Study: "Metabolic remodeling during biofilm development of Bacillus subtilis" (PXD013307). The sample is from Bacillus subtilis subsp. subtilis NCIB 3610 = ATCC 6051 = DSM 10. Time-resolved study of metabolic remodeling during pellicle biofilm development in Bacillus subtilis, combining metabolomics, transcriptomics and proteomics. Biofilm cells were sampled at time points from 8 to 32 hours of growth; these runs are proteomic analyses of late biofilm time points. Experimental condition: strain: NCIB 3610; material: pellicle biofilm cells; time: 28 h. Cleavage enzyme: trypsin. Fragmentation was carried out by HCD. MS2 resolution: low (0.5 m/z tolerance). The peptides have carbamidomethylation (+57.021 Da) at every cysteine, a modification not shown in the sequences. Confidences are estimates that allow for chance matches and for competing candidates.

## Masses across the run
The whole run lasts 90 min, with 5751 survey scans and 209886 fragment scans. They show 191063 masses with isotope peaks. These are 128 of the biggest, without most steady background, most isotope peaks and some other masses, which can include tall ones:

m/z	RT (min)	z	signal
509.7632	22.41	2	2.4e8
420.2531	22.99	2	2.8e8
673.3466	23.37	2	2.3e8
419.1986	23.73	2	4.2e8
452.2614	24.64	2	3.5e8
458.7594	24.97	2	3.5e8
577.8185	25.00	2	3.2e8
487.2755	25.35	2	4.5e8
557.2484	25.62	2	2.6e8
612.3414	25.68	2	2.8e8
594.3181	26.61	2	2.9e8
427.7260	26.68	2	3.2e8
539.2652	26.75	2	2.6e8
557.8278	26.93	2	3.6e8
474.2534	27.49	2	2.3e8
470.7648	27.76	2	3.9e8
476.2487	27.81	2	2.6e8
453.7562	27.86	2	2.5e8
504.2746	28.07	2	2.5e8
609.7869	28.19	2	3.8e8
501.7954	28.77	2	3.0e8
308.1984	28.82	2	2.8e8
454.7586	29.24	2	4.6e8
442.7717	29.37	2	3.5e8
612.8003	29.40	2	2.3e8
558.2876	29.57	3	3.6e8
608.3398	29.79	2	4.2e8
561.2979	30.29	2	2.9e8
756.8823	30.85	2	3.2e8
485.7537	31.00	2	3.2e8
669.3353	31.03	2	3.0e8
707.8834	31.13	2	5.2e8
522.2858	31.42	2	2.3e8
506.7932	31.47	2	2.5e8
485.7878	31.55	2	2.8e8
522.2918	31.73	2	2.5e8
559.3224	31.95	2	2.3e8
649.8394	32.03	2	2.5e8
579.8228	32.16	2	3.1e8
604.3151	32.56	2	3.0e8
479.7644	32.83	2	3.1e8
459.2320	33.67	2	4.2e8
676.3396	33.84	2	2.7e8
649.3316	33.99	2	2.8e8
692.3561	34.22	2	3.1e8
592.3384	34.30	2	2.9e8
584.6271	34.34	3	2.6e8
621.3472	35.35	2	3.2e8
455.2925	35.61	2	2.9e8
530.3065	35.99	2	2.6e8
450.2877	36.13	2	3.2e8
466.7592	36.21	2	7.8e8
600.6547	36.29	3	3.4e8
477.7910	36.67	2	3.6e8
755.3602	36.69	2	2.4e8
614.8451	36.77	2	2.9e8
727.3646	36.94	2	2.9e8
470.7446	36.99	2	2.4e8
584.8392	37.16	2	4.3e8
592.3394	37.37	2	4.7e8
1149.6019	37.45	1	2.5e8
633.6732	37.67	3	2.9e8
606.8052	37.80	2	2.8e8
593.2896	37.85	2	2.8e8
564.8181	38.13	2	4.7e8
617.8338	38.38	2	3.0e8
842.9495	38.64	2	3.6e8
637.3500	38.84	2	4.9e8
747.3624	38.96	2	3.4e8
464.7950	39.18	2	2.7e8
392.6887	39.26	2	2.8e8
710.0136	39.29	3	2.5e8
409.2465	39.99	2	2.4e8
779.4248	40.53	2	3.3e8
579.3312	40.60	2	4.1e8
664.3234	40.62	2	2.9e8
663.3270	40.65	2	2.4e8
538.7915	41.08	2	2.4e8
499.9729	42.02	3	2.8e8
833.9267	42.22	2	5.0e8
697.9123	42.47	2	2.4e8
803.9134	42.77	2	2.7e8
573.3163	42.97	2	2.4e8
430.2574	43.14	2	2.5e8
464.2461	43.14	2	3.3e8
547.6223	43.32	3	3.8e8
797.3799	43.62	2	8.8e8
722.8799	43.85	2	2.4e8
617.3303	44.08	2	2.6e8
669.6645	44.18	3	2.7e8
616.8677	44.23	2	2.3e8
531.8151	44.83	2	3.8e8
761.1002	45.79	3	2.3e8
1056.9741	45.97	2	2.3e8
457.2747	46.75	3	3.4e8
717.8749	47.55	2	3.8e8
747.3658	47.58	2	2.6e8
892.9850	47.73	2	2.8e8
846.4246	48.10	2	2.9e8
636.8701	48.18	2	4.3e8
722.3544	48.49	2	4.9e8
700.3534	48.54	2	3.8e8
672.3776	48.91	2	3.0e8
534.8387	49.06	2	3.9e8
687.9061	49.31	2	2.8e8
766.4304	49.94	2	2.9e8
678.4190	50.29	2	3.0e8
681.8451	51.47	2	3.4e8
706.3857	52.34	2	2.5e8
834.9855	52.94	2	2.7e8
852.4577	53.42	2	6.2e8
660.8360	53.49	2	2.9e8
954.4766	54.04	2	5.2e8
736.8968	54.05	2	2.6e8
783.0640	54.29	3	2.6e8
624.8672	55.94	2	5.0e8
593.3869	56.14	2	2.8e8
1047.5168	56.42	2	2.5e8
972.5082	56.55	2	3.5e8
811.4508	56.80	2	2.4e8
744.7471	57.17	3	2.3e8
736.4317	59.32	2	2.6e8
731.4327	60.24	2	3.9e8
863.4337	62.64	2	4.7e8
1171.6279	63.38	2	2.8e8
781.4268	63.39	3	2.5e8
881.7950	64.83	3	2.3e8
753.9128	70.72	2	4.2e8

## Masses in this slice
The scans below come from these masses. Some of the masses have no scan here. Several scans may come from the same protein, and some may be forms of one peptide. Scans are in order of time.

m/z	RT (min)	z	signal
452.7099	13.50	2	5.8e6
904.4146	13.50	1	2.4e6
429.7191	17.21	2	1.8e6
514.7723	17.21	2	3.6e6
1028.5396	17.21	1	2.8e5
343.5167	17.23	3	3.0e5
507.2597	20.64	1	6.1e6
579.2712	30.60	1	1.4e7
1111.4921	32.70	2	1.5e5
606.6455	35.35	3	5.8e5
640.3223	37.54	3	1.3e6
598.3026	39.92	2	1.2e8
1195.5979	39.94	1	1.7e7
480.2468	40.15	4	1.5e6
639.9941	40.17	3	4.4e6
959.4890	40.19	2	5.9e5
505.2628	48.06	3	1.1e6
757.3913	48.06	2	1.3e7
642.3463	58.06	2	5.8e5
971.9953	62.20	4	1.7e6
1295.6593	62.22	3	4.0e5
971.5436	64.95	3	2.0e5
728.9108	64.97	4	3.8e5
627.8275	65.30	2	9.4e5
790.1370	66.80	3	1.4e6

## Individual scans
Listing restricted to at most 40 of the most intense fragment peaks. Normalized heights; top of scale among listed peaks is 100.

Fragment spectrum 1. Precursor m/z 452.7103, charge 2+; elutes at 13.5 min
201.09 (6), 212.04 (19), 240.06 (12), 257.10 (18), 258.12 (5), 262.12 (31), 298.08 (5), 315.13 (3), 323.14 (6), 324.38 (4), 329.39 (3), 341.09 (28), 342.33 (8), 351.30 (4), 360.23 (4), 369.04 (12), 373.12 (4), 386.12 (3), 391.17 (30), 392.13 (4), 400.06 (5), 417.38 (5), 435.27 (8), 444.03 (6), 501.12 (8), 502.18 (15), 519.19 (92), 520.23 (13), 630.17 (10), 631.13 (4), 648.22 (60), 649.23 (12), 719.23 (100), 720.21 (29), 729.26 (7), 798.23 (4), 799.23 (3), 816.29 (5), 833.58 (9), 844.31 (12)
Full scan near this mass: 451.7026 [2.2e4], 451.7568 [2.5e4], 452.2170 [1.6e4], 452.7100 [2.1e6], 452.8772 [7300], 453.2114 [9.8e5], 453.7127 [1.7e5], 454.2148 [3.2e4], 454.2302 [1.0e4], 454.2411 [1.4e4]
Ion assignments: 240.06 b(3)-17, 257.10 b(3), 262.12 y(2), 360.23 y(6)^2, 369.04 b(4)-17, 373.12 y(3)-18, 386.12 b(4), 391.17 y(3), 392.13 y(3)+i, 501.12 y(4)-18, 502.18 y(4)-17, 519.19 y(4), 520.23 y(4)+i, 630.17 y(5)-18, 631.13 y(5)-18+i, 648.22 y(5), 649.23 y(5)+i, 719.23 y(6), 720.21 y(6)+i, 816.29 y(7)-17
Top hit: ANAEQESR - 99%

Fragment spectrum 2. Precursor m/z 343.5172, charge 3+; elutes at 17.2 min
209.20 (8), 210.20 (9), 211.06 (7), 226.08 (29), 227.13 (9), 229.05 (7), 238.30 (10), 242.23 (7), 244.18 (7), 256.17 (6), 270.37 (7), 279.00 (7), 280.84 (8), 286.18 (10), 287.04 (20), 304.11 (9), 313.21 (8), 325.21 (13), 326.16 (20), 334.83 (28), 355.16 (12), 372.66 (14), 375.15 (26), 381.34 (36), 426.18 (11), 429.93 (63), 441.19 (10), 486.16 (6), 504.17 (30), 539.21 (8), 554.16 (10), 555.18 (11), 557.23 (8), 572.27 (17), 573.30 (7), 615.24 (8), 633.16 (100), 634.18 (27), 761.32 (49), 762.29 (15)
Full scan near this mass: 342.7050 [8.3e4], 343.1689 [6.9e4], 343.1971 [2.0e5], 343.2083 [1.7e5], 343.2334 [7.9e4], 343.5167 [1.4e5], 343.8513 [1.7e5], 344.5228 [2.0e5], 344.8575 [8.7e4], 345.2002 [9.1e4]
Ion assignments: 287.04 y(2)-17 or y(7)^3, 304.11 y(2), 375.15 y(3), 381.34 y(6)^2, 429.93 y(7)^2, 504.17 y(4), 615.24 y(5)-18, 633.16 y(5), 634.18 y(5)+i, 761.32 y(6), 762.29 y(6)+i
Top hit: GIPKEEAER - 99%

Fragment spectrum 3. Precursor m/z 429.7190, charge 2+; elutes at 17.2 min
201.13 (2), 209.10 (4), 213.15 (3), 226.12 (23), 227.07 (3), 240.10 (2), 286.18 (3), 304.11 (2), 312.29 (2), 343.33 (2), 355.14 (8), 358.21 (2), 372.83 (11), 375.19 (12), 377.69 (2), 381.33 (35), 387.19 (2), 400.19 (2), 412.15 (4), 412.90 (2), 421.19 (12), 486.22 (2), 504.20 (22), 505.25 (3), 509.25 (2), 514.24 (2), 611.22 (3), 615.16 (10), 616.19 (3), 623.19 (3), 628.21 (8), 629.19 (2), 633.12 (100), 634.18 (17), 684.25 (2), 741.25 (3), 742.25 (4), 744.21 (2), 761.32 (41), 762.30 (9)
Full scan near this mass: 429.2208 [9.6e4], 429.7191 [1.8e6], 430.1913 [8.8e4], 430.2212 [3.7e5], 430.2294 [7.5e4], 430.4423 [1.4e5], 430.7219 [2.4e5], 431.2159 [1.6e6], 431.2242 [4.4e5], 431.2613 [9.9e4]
Compared with scan 2, the neutral mass is about 170.11 Da lighter. The two peak together, so the shorter may have broken off the longer in the ion source. Recurring here: that scan's y(2), y(3), y(4), y(5), y(6) and y(6)^2.
Ion assignments: 209.10 b(2)-17, 226.12 b(2), 286.18 y(2)-18, 304.11 y(2), 355.14 b(3), 358.21 y(3)-17, 375.19 y(3), 381.33 y(6)^2, 486.22 y(4)-18, 504.20 y(4), 505.25 y(4)+i, 615.16 y(5)-18, 633.12 y(5), 634.18 y(5)+i, 684.25 b(6), 761.32 y(6), 762.30 y(6)+i
Top hit: PKEEAER - 99%

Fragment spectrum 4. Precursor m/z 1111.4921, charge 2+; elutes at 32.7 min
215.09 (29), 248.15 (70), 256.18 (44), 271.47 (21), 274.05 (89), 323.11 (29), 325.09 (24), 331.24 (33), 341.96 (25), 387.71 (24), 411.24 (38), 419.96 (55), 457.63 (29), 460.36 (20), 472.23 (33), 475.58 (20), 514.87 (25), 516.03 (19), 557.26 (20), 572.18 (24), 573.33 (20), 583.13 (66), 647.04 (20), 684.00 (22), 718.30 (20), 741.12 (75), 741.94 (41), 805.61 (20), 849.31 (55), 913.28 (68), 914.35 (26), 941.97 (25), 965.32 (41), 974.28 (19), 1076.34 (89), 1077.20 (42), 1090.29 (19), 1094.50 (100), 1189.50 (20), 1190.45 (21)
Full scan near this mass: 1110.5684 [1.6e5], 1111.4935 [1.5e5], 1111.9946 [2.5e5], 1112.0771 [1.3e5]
Ion assignments: 248.15 y(2), 274.05 b(3), 419.96 y(4), 583.13 y(5), 741.12 y(7), 741.94 y(7)+i, 913.28 y(9), 914.35 y(9)+i, 1076.34 y(10), 1077.20 y(10)+i, 1189.50 y(11)
Top hit: GDTISENTTNLYGDGTYGDTK - 90%

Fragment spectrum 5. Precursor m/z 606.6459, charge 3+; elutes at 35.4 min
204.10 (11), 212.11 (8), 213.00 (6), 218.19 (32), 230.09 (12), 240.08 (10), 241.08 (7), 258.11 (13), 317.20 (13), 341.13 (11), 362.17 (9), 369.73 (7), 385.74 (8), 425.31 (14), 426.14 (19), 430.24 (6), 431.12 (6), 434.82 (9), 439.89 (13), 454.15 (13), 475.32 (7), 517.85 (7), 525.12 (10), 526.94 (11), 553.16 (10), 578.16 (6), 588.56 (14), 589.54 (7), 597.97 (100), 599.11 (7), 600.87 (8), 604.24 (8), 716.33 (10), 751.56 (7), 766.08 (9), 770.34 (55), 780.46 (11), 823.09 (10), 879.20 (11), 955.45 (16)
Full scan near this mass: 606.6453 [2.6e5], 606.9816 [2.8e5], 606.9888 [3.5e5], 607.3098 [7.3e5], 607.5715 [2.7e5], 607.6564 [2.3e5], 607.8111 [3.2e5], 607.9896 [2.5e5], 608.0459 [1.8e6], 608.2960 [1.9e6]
Ion assignments: -
Top hit: no confident match

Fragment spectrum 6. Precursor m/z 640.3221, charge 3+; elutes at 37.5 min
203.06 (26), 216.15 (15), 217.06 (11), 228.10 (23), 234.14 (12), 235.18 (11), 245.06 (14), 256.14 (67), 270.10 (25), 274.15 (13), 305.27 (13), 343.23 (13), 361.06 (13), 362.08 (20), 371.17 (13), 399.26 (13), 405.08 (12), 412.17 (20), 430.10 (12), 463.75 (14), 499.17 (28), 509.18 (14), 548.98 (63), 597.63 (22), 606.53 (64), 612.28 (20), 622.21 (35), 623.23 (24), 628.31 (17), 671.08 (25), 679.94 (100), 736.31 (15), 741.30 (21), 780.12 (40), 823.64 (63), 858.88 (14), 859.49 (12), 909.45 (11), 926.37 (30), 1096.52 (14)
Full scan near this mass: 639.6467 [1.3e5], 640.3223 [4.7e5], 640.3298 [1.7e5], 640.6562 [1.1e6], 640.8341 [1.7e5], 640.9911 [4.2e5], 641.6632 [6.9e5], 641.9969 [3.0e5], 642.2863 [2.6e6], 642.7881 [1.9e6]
Ion assignments: 203.06 b(2), 234.14 y(2), 274.15 b(3), 361.06 b(4), 362.08 y(4), 371.17 y(7)^2, 430.10 b(5)-18, 463.75 y(9)^2, 499.17 y(5), 548.98 y(11)^2, 606.53 y(12)^2, 628.31 y(6), 679.94 y(13)^2, 736.31 y(14)^2, 741.30 y(7), 780.12 y(15)^2, 823.64 y(16)^2, 858.88 y(17)^2, 909.45 y(9)-17, 926.37 y(9), 1096.52 y(11)
Top hit: DSASSIFN[Deamidated]GIGKIEHGASK - 90%

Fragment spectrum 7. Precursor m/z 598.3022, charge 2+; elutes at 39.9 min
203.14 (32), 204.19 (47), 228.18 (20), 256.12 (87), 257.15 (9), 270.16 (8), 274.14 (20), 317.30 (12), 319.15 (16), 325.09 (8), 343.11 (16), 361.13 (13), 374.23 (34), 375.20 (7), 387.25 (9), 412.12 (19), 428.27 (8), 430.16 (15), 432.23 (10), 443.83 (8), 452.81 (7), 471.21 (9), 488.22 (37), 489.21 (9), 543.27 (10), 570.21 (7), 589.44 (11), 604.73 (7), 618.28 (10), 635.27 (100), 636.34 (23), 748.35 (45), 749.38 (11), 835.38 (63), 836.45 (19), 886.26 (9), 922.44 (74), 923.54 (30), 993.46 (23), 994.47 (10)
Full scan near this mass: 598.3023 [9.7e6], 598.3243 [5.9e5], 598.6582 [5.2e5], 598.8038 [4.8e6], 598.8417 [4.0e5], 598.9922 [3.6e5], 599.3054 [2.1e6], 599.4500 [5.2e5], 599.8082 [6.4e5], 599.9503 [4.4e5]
Compared with scan 6, this peptide measures about 723.35 Da lighter. Recurring here: scan 6's b(2), b(3) and b(4).
Ion assignments: 203.14 b(2), 204.19 y(2), 256.12 b(3)-18, 274.14 b(3), 317.30 y(3), 343.11 b(4)-18, 361.13 b(4), 374.23 y(4), 375.20 y(4)+i, 430.16 b(5)-18, 452.81 y(9)-18^2, 471.21 y(5)-17, 488.22 y(5), 489.21 y(5)+i, 543.27 b(6)-18, 589.44 precursor-18^2, 618.28 y(6)-17, 635.27 y(6), 636.34 y(6)+i, 748.35 y(7), 749.38 y(7)+i, 835.38 y(8), 836.45 y(8)+i, 922.44 y(9), 923.54 y(9)+i, 993.46 y(10), 994.47 y(10)+i
Top hit: DSASSIFNGIGK - 99%

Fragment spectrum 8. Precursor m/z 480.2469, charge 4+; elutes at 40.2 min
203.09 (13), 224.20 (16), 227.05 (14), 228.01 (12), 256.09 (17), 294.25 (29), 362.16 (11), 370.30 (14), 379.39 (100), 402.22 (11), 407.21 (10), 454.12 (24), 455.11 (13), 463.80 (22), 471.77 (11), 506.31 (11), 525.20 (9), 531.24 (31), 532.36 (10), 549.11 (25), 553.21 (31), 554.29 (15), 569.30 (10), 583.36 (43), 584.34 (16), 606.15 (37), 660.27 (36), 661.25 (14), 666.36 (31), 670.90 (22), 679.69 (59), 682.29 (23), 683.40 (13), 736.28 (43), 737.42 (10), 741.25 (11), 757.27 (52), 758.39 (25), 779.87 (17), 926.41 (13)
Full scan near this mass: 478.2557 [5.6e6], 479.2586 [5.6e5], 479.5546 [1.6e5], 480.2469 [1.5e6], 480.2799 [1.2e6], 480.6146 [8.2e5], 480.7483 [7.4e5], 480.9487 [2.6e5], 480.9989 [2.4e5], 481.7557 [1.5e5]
Compared with scan 6, the neutral mass is about 0.99 Da lighter. Recurring here: scan 6's y(4), y(7), y(9), y(9)^2, y(12)^2, y(13)^2, y(14)^2 and y(15)^2.
Ion assignments: 203.09 b(2), 256.09 b(3)-18, 362.16 y(4), 463.80 y(9)^2, 525.20 b(11)^2, 549.11 y(11)^2 or y(16)^3, 606.15 y(12)^2, 679.69 y(13)^2, 736.28 y(14)^2, 741.25 y(7), 779.87 y(15)^2, 926.41 y(9)
Top hit: DSASSIFNGIGKIEHGASK - 99%

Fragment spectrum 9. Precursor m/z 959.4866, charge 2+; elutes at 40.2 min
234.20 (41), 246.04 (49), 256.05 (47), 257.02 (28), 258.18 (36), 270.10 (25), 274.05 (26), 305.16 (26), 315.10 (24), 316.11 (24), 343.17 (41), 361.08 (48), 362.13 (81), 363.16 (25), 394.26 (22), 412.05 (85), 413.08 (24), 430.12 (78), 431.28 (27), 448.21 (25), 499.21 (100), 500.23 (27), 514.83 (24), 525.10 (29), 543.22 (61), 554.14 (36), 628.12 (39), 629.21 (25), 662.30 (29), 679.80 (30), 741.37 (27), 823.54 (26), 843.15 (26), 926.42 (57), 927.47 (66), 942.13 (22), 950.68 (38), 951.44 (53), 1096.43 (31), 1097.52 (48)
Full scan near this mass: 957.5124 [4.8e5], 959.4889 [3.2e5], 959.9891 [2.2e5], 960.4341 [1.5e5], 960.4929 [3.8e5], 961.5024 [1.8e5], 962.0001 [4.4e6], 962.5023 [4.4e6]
Same neutral mass as scan 8, in a different charge state and at about the same time. Shared peaks include that scan's y(4), y(7), y(9) and y(13)^2.
Ion assignments: 234.20 y(2), 246.04 a(3), 256.05 b(3)-18, 274.05 b(3), 305.16 y(3), 343.17 b(4)-18, 361.08 b(4), 362.13 y(4), 363.16 y(4)+i, 430.12 b(5)-18, 431.28 b(5)-18+i, 448.21 b(5), 499.21 y(5), 500.23 y(5)+i, 543.22 b(6)-18, 628.12 y(6), 679.80 y(13)^2, 741.37 y(7), 843.15 b(17)^2, 926.42 y(9), 950.68 precursor-18^2, 951.44 precursor-17^2, 1096.43 y(11)
Top hit: DSASSIFNGIGKIEHGASK - 99%

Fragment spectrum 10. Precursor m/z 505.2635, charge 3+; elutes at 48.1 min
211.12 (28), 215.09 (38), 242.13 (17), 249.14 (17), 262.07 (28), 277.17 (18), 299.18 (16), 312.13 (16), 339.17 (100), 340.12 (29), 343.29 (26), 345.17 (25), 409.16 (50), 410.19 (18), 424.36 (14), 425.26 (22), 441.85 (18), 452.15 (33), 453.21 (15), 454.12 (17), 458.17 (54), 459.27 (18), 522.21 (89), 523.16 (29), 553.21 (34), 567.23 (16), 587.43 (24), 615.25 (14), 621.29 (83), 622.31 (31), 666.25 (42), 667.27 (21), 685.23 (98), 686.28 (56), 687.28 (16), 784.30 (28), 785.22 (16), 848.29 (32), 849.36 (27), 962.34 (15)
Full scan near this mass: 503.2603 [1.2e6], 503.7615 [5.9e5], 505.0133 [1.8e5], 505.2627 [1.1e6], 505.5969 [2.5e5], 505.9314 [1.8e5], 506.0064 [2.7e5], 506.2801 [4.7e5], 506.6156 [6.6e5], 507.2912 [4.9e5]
Ion assignments: 215.09 b(2), 262.07 y(2), 312.13 b(3), 343.29 y(5)^2, 409.16 y(3), 410.19 y(3)+i, 425.26 b(4), 522.21 y(4), 523.16 y(4)+i, 553.21 b(5) or b(9)^2, 666.25 b(6), 685.23 y(5), 686.28 y(5)+i, 848.29 y(6)
Top hit: VDPIQLYYLM[Oxidation]SR - 99%

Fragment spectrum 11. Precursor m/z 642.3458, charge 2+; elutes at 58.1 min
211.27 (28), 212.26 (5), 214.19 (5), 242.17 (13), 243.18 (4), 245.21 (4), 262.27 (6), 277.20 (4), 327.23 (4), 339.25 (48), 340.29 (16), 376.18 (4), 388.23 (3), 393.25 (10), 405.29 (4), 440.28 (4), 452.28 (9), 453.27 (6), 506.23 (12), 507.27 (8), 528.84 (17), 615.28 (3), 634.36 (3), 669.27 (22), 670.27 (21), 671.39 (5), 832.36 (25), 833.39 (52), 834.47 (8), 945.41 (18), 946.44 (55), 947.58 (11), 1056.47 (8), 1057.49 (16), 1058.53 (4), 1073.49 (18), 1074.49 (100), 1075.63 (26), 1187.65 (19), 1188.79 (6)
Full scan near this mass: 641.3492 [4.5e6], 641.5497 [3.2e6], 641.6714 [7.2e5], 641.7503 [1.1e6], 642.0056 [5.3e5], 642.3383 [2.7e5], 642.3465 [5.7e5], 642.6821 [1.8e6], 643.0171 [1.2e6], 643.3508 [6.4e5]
Ion assignments: 211.27 b(2), 245.21 y(2)-17, 262.27 y(2), 339.25 b(3), 376.18 y(3)-17, 393.25 y(3), 452.28 b(4), 506.23 y(4), 615.28 b(5), 669.27 y(5), 832.36 y(6), 945.41 y(7), 1056.47 y(8)-17, 1073.49 y(8)
Top hit: PIQLYYLMSR - 99%

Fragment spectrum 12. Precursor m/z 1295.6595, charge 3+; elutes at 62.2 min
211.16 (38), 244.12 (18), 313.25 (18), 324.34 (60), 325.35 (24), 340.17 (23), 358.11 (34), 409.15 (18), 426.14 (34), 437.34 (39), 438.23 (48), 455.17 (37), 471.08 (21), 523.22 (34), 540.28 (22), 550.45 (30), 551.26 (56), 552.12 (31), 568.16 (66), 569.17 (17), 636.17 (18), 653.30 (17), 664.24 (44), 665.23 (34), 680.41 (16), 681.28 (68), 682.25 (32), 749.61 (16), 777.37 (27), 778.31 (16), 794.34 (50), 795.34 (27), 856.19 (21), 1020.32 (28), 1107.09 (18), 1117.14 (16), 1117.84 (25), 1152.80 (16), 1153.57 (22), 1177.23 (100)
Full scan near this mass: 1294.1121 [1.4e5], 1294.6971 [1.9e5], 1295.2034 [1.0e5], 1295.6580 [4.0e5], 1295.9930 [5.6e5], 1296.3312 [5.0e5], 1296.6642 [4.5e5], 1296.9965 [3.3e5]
Ion assignments: 244.12 b(3) or y(2)-18, 358.11 b(4), 455.17 b(5), 540.28 a(6), 568.16 b(6), 569.17 b(6)+i, 653.30 a(7), 664.24 b(7)-17, 680.41 y(18)^3, 681.28 b(7), 682.25 b(7)+i, 749.61 y(12)^2, 777.37 b(8)-17, 778.31 b(8)-17+i, 794.34 b(8), 795.34 b(8)+i, 856.19 y(14)^2, 1020.32 y(18)^2, 1117.14 y(20)^2, 1152.80 y(21)^2
Top hit: GDANPILLIDEDDVTAGHAASVGRVDPIQLYYLMSR - 90%

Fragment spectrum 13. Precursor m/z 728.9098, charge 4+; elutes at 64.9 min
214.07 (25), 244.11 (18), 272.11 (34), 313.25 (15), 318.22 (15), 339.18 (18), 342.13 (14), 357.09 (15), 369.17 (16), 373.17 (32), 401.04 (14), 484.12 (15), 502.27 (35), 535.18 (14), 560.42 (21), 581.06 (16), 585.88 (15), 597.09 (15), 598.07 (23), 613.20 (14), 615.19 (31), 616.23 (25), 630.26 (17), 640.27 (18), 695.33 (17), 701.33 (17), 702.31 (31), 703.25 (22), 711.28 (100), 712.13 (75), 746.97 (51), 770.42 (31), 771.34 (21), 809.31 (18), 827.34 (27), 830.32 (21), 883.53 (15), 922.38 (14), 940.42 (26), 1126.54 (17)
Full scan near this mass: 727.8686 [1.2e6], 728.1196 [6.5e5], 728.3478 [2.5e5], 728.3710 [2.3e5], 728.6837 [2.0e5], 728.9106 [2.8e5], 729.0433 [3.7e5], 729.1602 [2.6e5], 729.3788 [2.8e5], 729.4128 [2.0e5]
Ion assignments: 357.09 y(3)-17, 581.06 b(10)^2, 597.09 b(5)-18, 613.20 y(11)^2, 615.19 b(5), 746.97 y(14)^2, 770.42 y(7), 809.31 b(7)-18, 827.34 b(7), 883.53 y(8), 922.38 b(8)-18, 940.42 b(8), 1126.54 y(10)
Top hit: EEAERLVIYGFLAPVVNELPIEGVKK - 90%

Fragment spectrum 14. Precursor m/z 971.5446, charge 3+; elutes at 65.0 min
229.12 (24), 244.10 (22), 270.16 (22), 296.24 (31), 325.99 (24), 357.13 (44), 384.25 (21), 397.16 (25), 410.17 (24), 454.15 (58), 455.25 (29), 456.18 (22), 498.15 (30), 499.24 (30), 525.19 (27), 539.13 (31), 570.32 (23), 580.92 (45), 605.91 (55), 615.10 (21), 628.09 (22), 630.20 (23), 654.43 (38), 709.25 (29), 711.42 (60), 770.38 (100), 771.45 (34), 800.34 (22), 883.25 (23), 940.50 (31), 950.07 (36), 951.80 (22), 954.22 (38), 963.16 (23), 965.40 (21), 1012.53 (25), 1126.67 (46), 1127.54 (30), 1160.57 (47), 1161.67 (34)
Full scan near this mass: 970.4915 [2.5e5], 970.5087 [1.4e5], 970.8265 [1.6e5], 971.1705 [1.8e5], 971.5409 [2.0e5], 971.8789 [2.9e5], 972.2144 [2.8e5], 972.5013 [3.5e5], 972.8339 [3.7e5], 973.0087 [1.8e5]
The same neutral mass as scan 13, in a different charge state and at about the same time. The peaks in common include that scan's b(8), b(10)^2, y(7) and y(10).
Ion assignments: 580.92 b(10)^2, 654.43 b(11)^2, 711.42 y(13)^2, 770.38 y(7), 771.45 y(7)+i, 940.50 b(8), 1012.53 y(9), 1126.67 y(10), 1127.54 y(10)+i, 1160.57 b(10), 1161.67 b(10)+i
Top hit: EEAERLVIYGFLAPVVNELPIEGVKK - 90%

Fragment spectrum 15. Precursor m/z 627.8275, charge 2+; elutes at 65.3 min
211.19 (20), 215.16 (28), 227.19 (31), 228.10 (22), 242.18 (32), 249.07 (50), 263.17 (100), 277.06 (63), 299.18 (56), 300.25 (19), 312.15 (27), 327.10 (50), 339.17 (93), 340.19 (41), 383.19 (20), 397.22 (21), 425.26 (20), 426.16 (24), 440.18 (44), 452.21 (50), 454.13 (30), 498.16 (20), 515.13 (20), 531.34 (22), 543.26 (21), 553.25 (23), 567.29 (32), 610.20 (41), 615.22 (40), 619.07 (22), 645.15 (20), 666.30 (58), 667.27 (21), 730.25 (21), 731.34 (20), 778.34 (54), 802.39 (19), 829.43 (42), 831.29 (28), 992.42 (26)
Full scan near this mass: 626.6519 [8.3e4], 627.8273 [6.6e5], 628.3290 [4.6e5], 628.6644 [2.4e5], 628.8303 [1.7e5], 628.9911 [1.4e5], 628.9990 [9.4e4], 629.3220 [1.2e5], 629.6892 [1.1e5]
Against scan 10, this peptide measures about 259.13 Da lighter. Recurring here: scan 10's b(2), b(3), b(4) and b(6). Shifted by that mass: scan 10's y(4) to 263.17 (y(2) here), y(5) to 426.16 (y(3) here).
Ion assignments: 215.16 b(2), 263.17 y(2), 312.15 b(3), 397.22 a(4), 425.26 b(4), 426.16 y(3), 553.25 b(5), 619.07 precursor-18^2, 666.30 b(6), 667.27 b(6)+i, 829.43 b(7), 992.42 b(8)
Top hit: VDPIQLYYLM - 99%

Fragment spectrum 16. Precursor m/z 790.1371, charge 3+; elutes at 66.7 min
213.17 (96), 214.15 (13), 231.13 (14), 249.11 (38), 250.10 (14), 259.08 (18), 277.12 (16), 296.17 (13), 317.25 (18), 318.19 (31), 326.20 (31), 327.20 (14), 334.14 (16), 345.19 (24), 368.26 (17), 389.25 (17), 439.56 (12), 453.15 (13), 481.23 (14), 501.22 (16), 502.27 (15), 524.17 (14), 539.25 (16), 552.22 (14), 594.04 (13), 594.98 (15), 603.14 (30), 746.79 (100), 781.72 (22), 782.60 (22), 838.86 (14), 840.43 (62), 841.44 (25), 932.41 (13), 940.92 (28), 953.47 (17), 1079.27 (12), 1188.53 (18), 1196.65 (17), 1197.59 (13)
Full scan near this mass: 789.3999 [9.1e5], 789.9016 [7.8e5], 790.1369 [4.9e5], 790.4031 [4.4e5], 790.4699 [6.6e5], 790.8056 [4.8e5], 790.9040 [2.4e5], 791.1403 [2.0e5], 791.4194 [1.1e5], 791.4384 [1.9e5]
Ion assignments: 213.17 b(2), 326.20 b(3), 345.19 y(2), 501.22 y(4), 746.79 y(13)^2, 781.72 y(14)^2, 838.86 y(15)^2, 840.43 y(7), 841.44 y(7)+i, 940.92 y(17)^2, 953.47 y(8), 1196.65 y(10), 1197.59 y(10)+i
Top hit: LVIYGFLAPVVNELPIEGVK[Butyryl]K - 70%; or LVIYGFLAPVVNELPIEGVKK[Butyryl] - 15%

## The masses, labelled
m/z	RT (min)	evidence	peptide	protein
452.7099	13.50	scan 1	ANAEQESR	sufD
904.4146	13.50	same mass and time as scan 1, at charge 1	ANAEQESR	sufD
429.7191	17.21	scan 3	PKEEAER	sufD
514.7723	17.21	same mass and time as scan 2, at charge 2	GIPKEEAER	sufD
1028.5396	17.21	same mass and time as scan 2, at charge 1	GIPKEEAER	sufD
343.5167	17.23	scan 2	GIPKEEAER	sufD
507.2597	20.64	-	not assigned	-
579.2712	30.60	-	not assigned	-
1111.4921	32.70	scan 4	GDTISENTTNLYGDGTYGDTK	sufD
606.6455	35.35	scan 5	not assigned	-
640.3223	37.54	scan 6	DSASSIFN[Deamidated]GIGKIEHGASK	sufD
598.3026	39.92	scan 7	DSASSIFNGIGK	sufD
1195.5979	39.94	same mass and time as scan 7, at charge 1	DSASSIFNGIGK	sufD
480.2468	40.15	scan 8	DSASSIFNGIGKIEHGASK	sufD
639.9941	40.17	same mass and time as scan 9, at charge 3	DSASSIFNGIGKIEHGASK	sufD
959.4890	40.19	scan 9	DSASSIFNGIGKIEHGASK	sufD
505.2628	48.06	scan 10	VDPIQLYYLM[Oxidation]SR	sufD
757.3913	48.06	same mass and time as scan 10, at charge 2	VDPIQLYYLM[Oxidation]SR	sufD
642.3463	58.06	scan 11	PIQLYYLMSR	sufD
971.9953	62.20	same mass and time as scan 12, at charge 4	GDANPILLIDEDDVTAGHAASVGRVDPIQLYYLMSR	sufD
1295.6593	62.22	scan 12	GDANPILLIDEDDVTAGHAASVGRVDPIQLYYLMSR	sufD
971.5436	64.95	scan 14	EEAERLVIYGFLAPVVNELPIEGVKK	sufD
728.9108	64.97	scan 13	EEAERLVIYGFLAPVVNELPIEGVKK	sufD
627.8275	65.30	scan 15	VDPIQLYYLM	sufD
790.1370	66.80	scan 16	LVIYGFLAPVVNELPIEGVK[Butyryl]K (site uncertain)	sufD

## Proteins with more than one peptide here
- Scans 1, 2, 3, 4, 6, 7, 8, 9, 10, 11, 12, 13, 14, 15 and 16: 12 peptides of Iron-sulfur cluster assembly protein SufD (sufD, O32165). These scans cover residues 269-289, 325-351 and 361-426 of its 437 residues.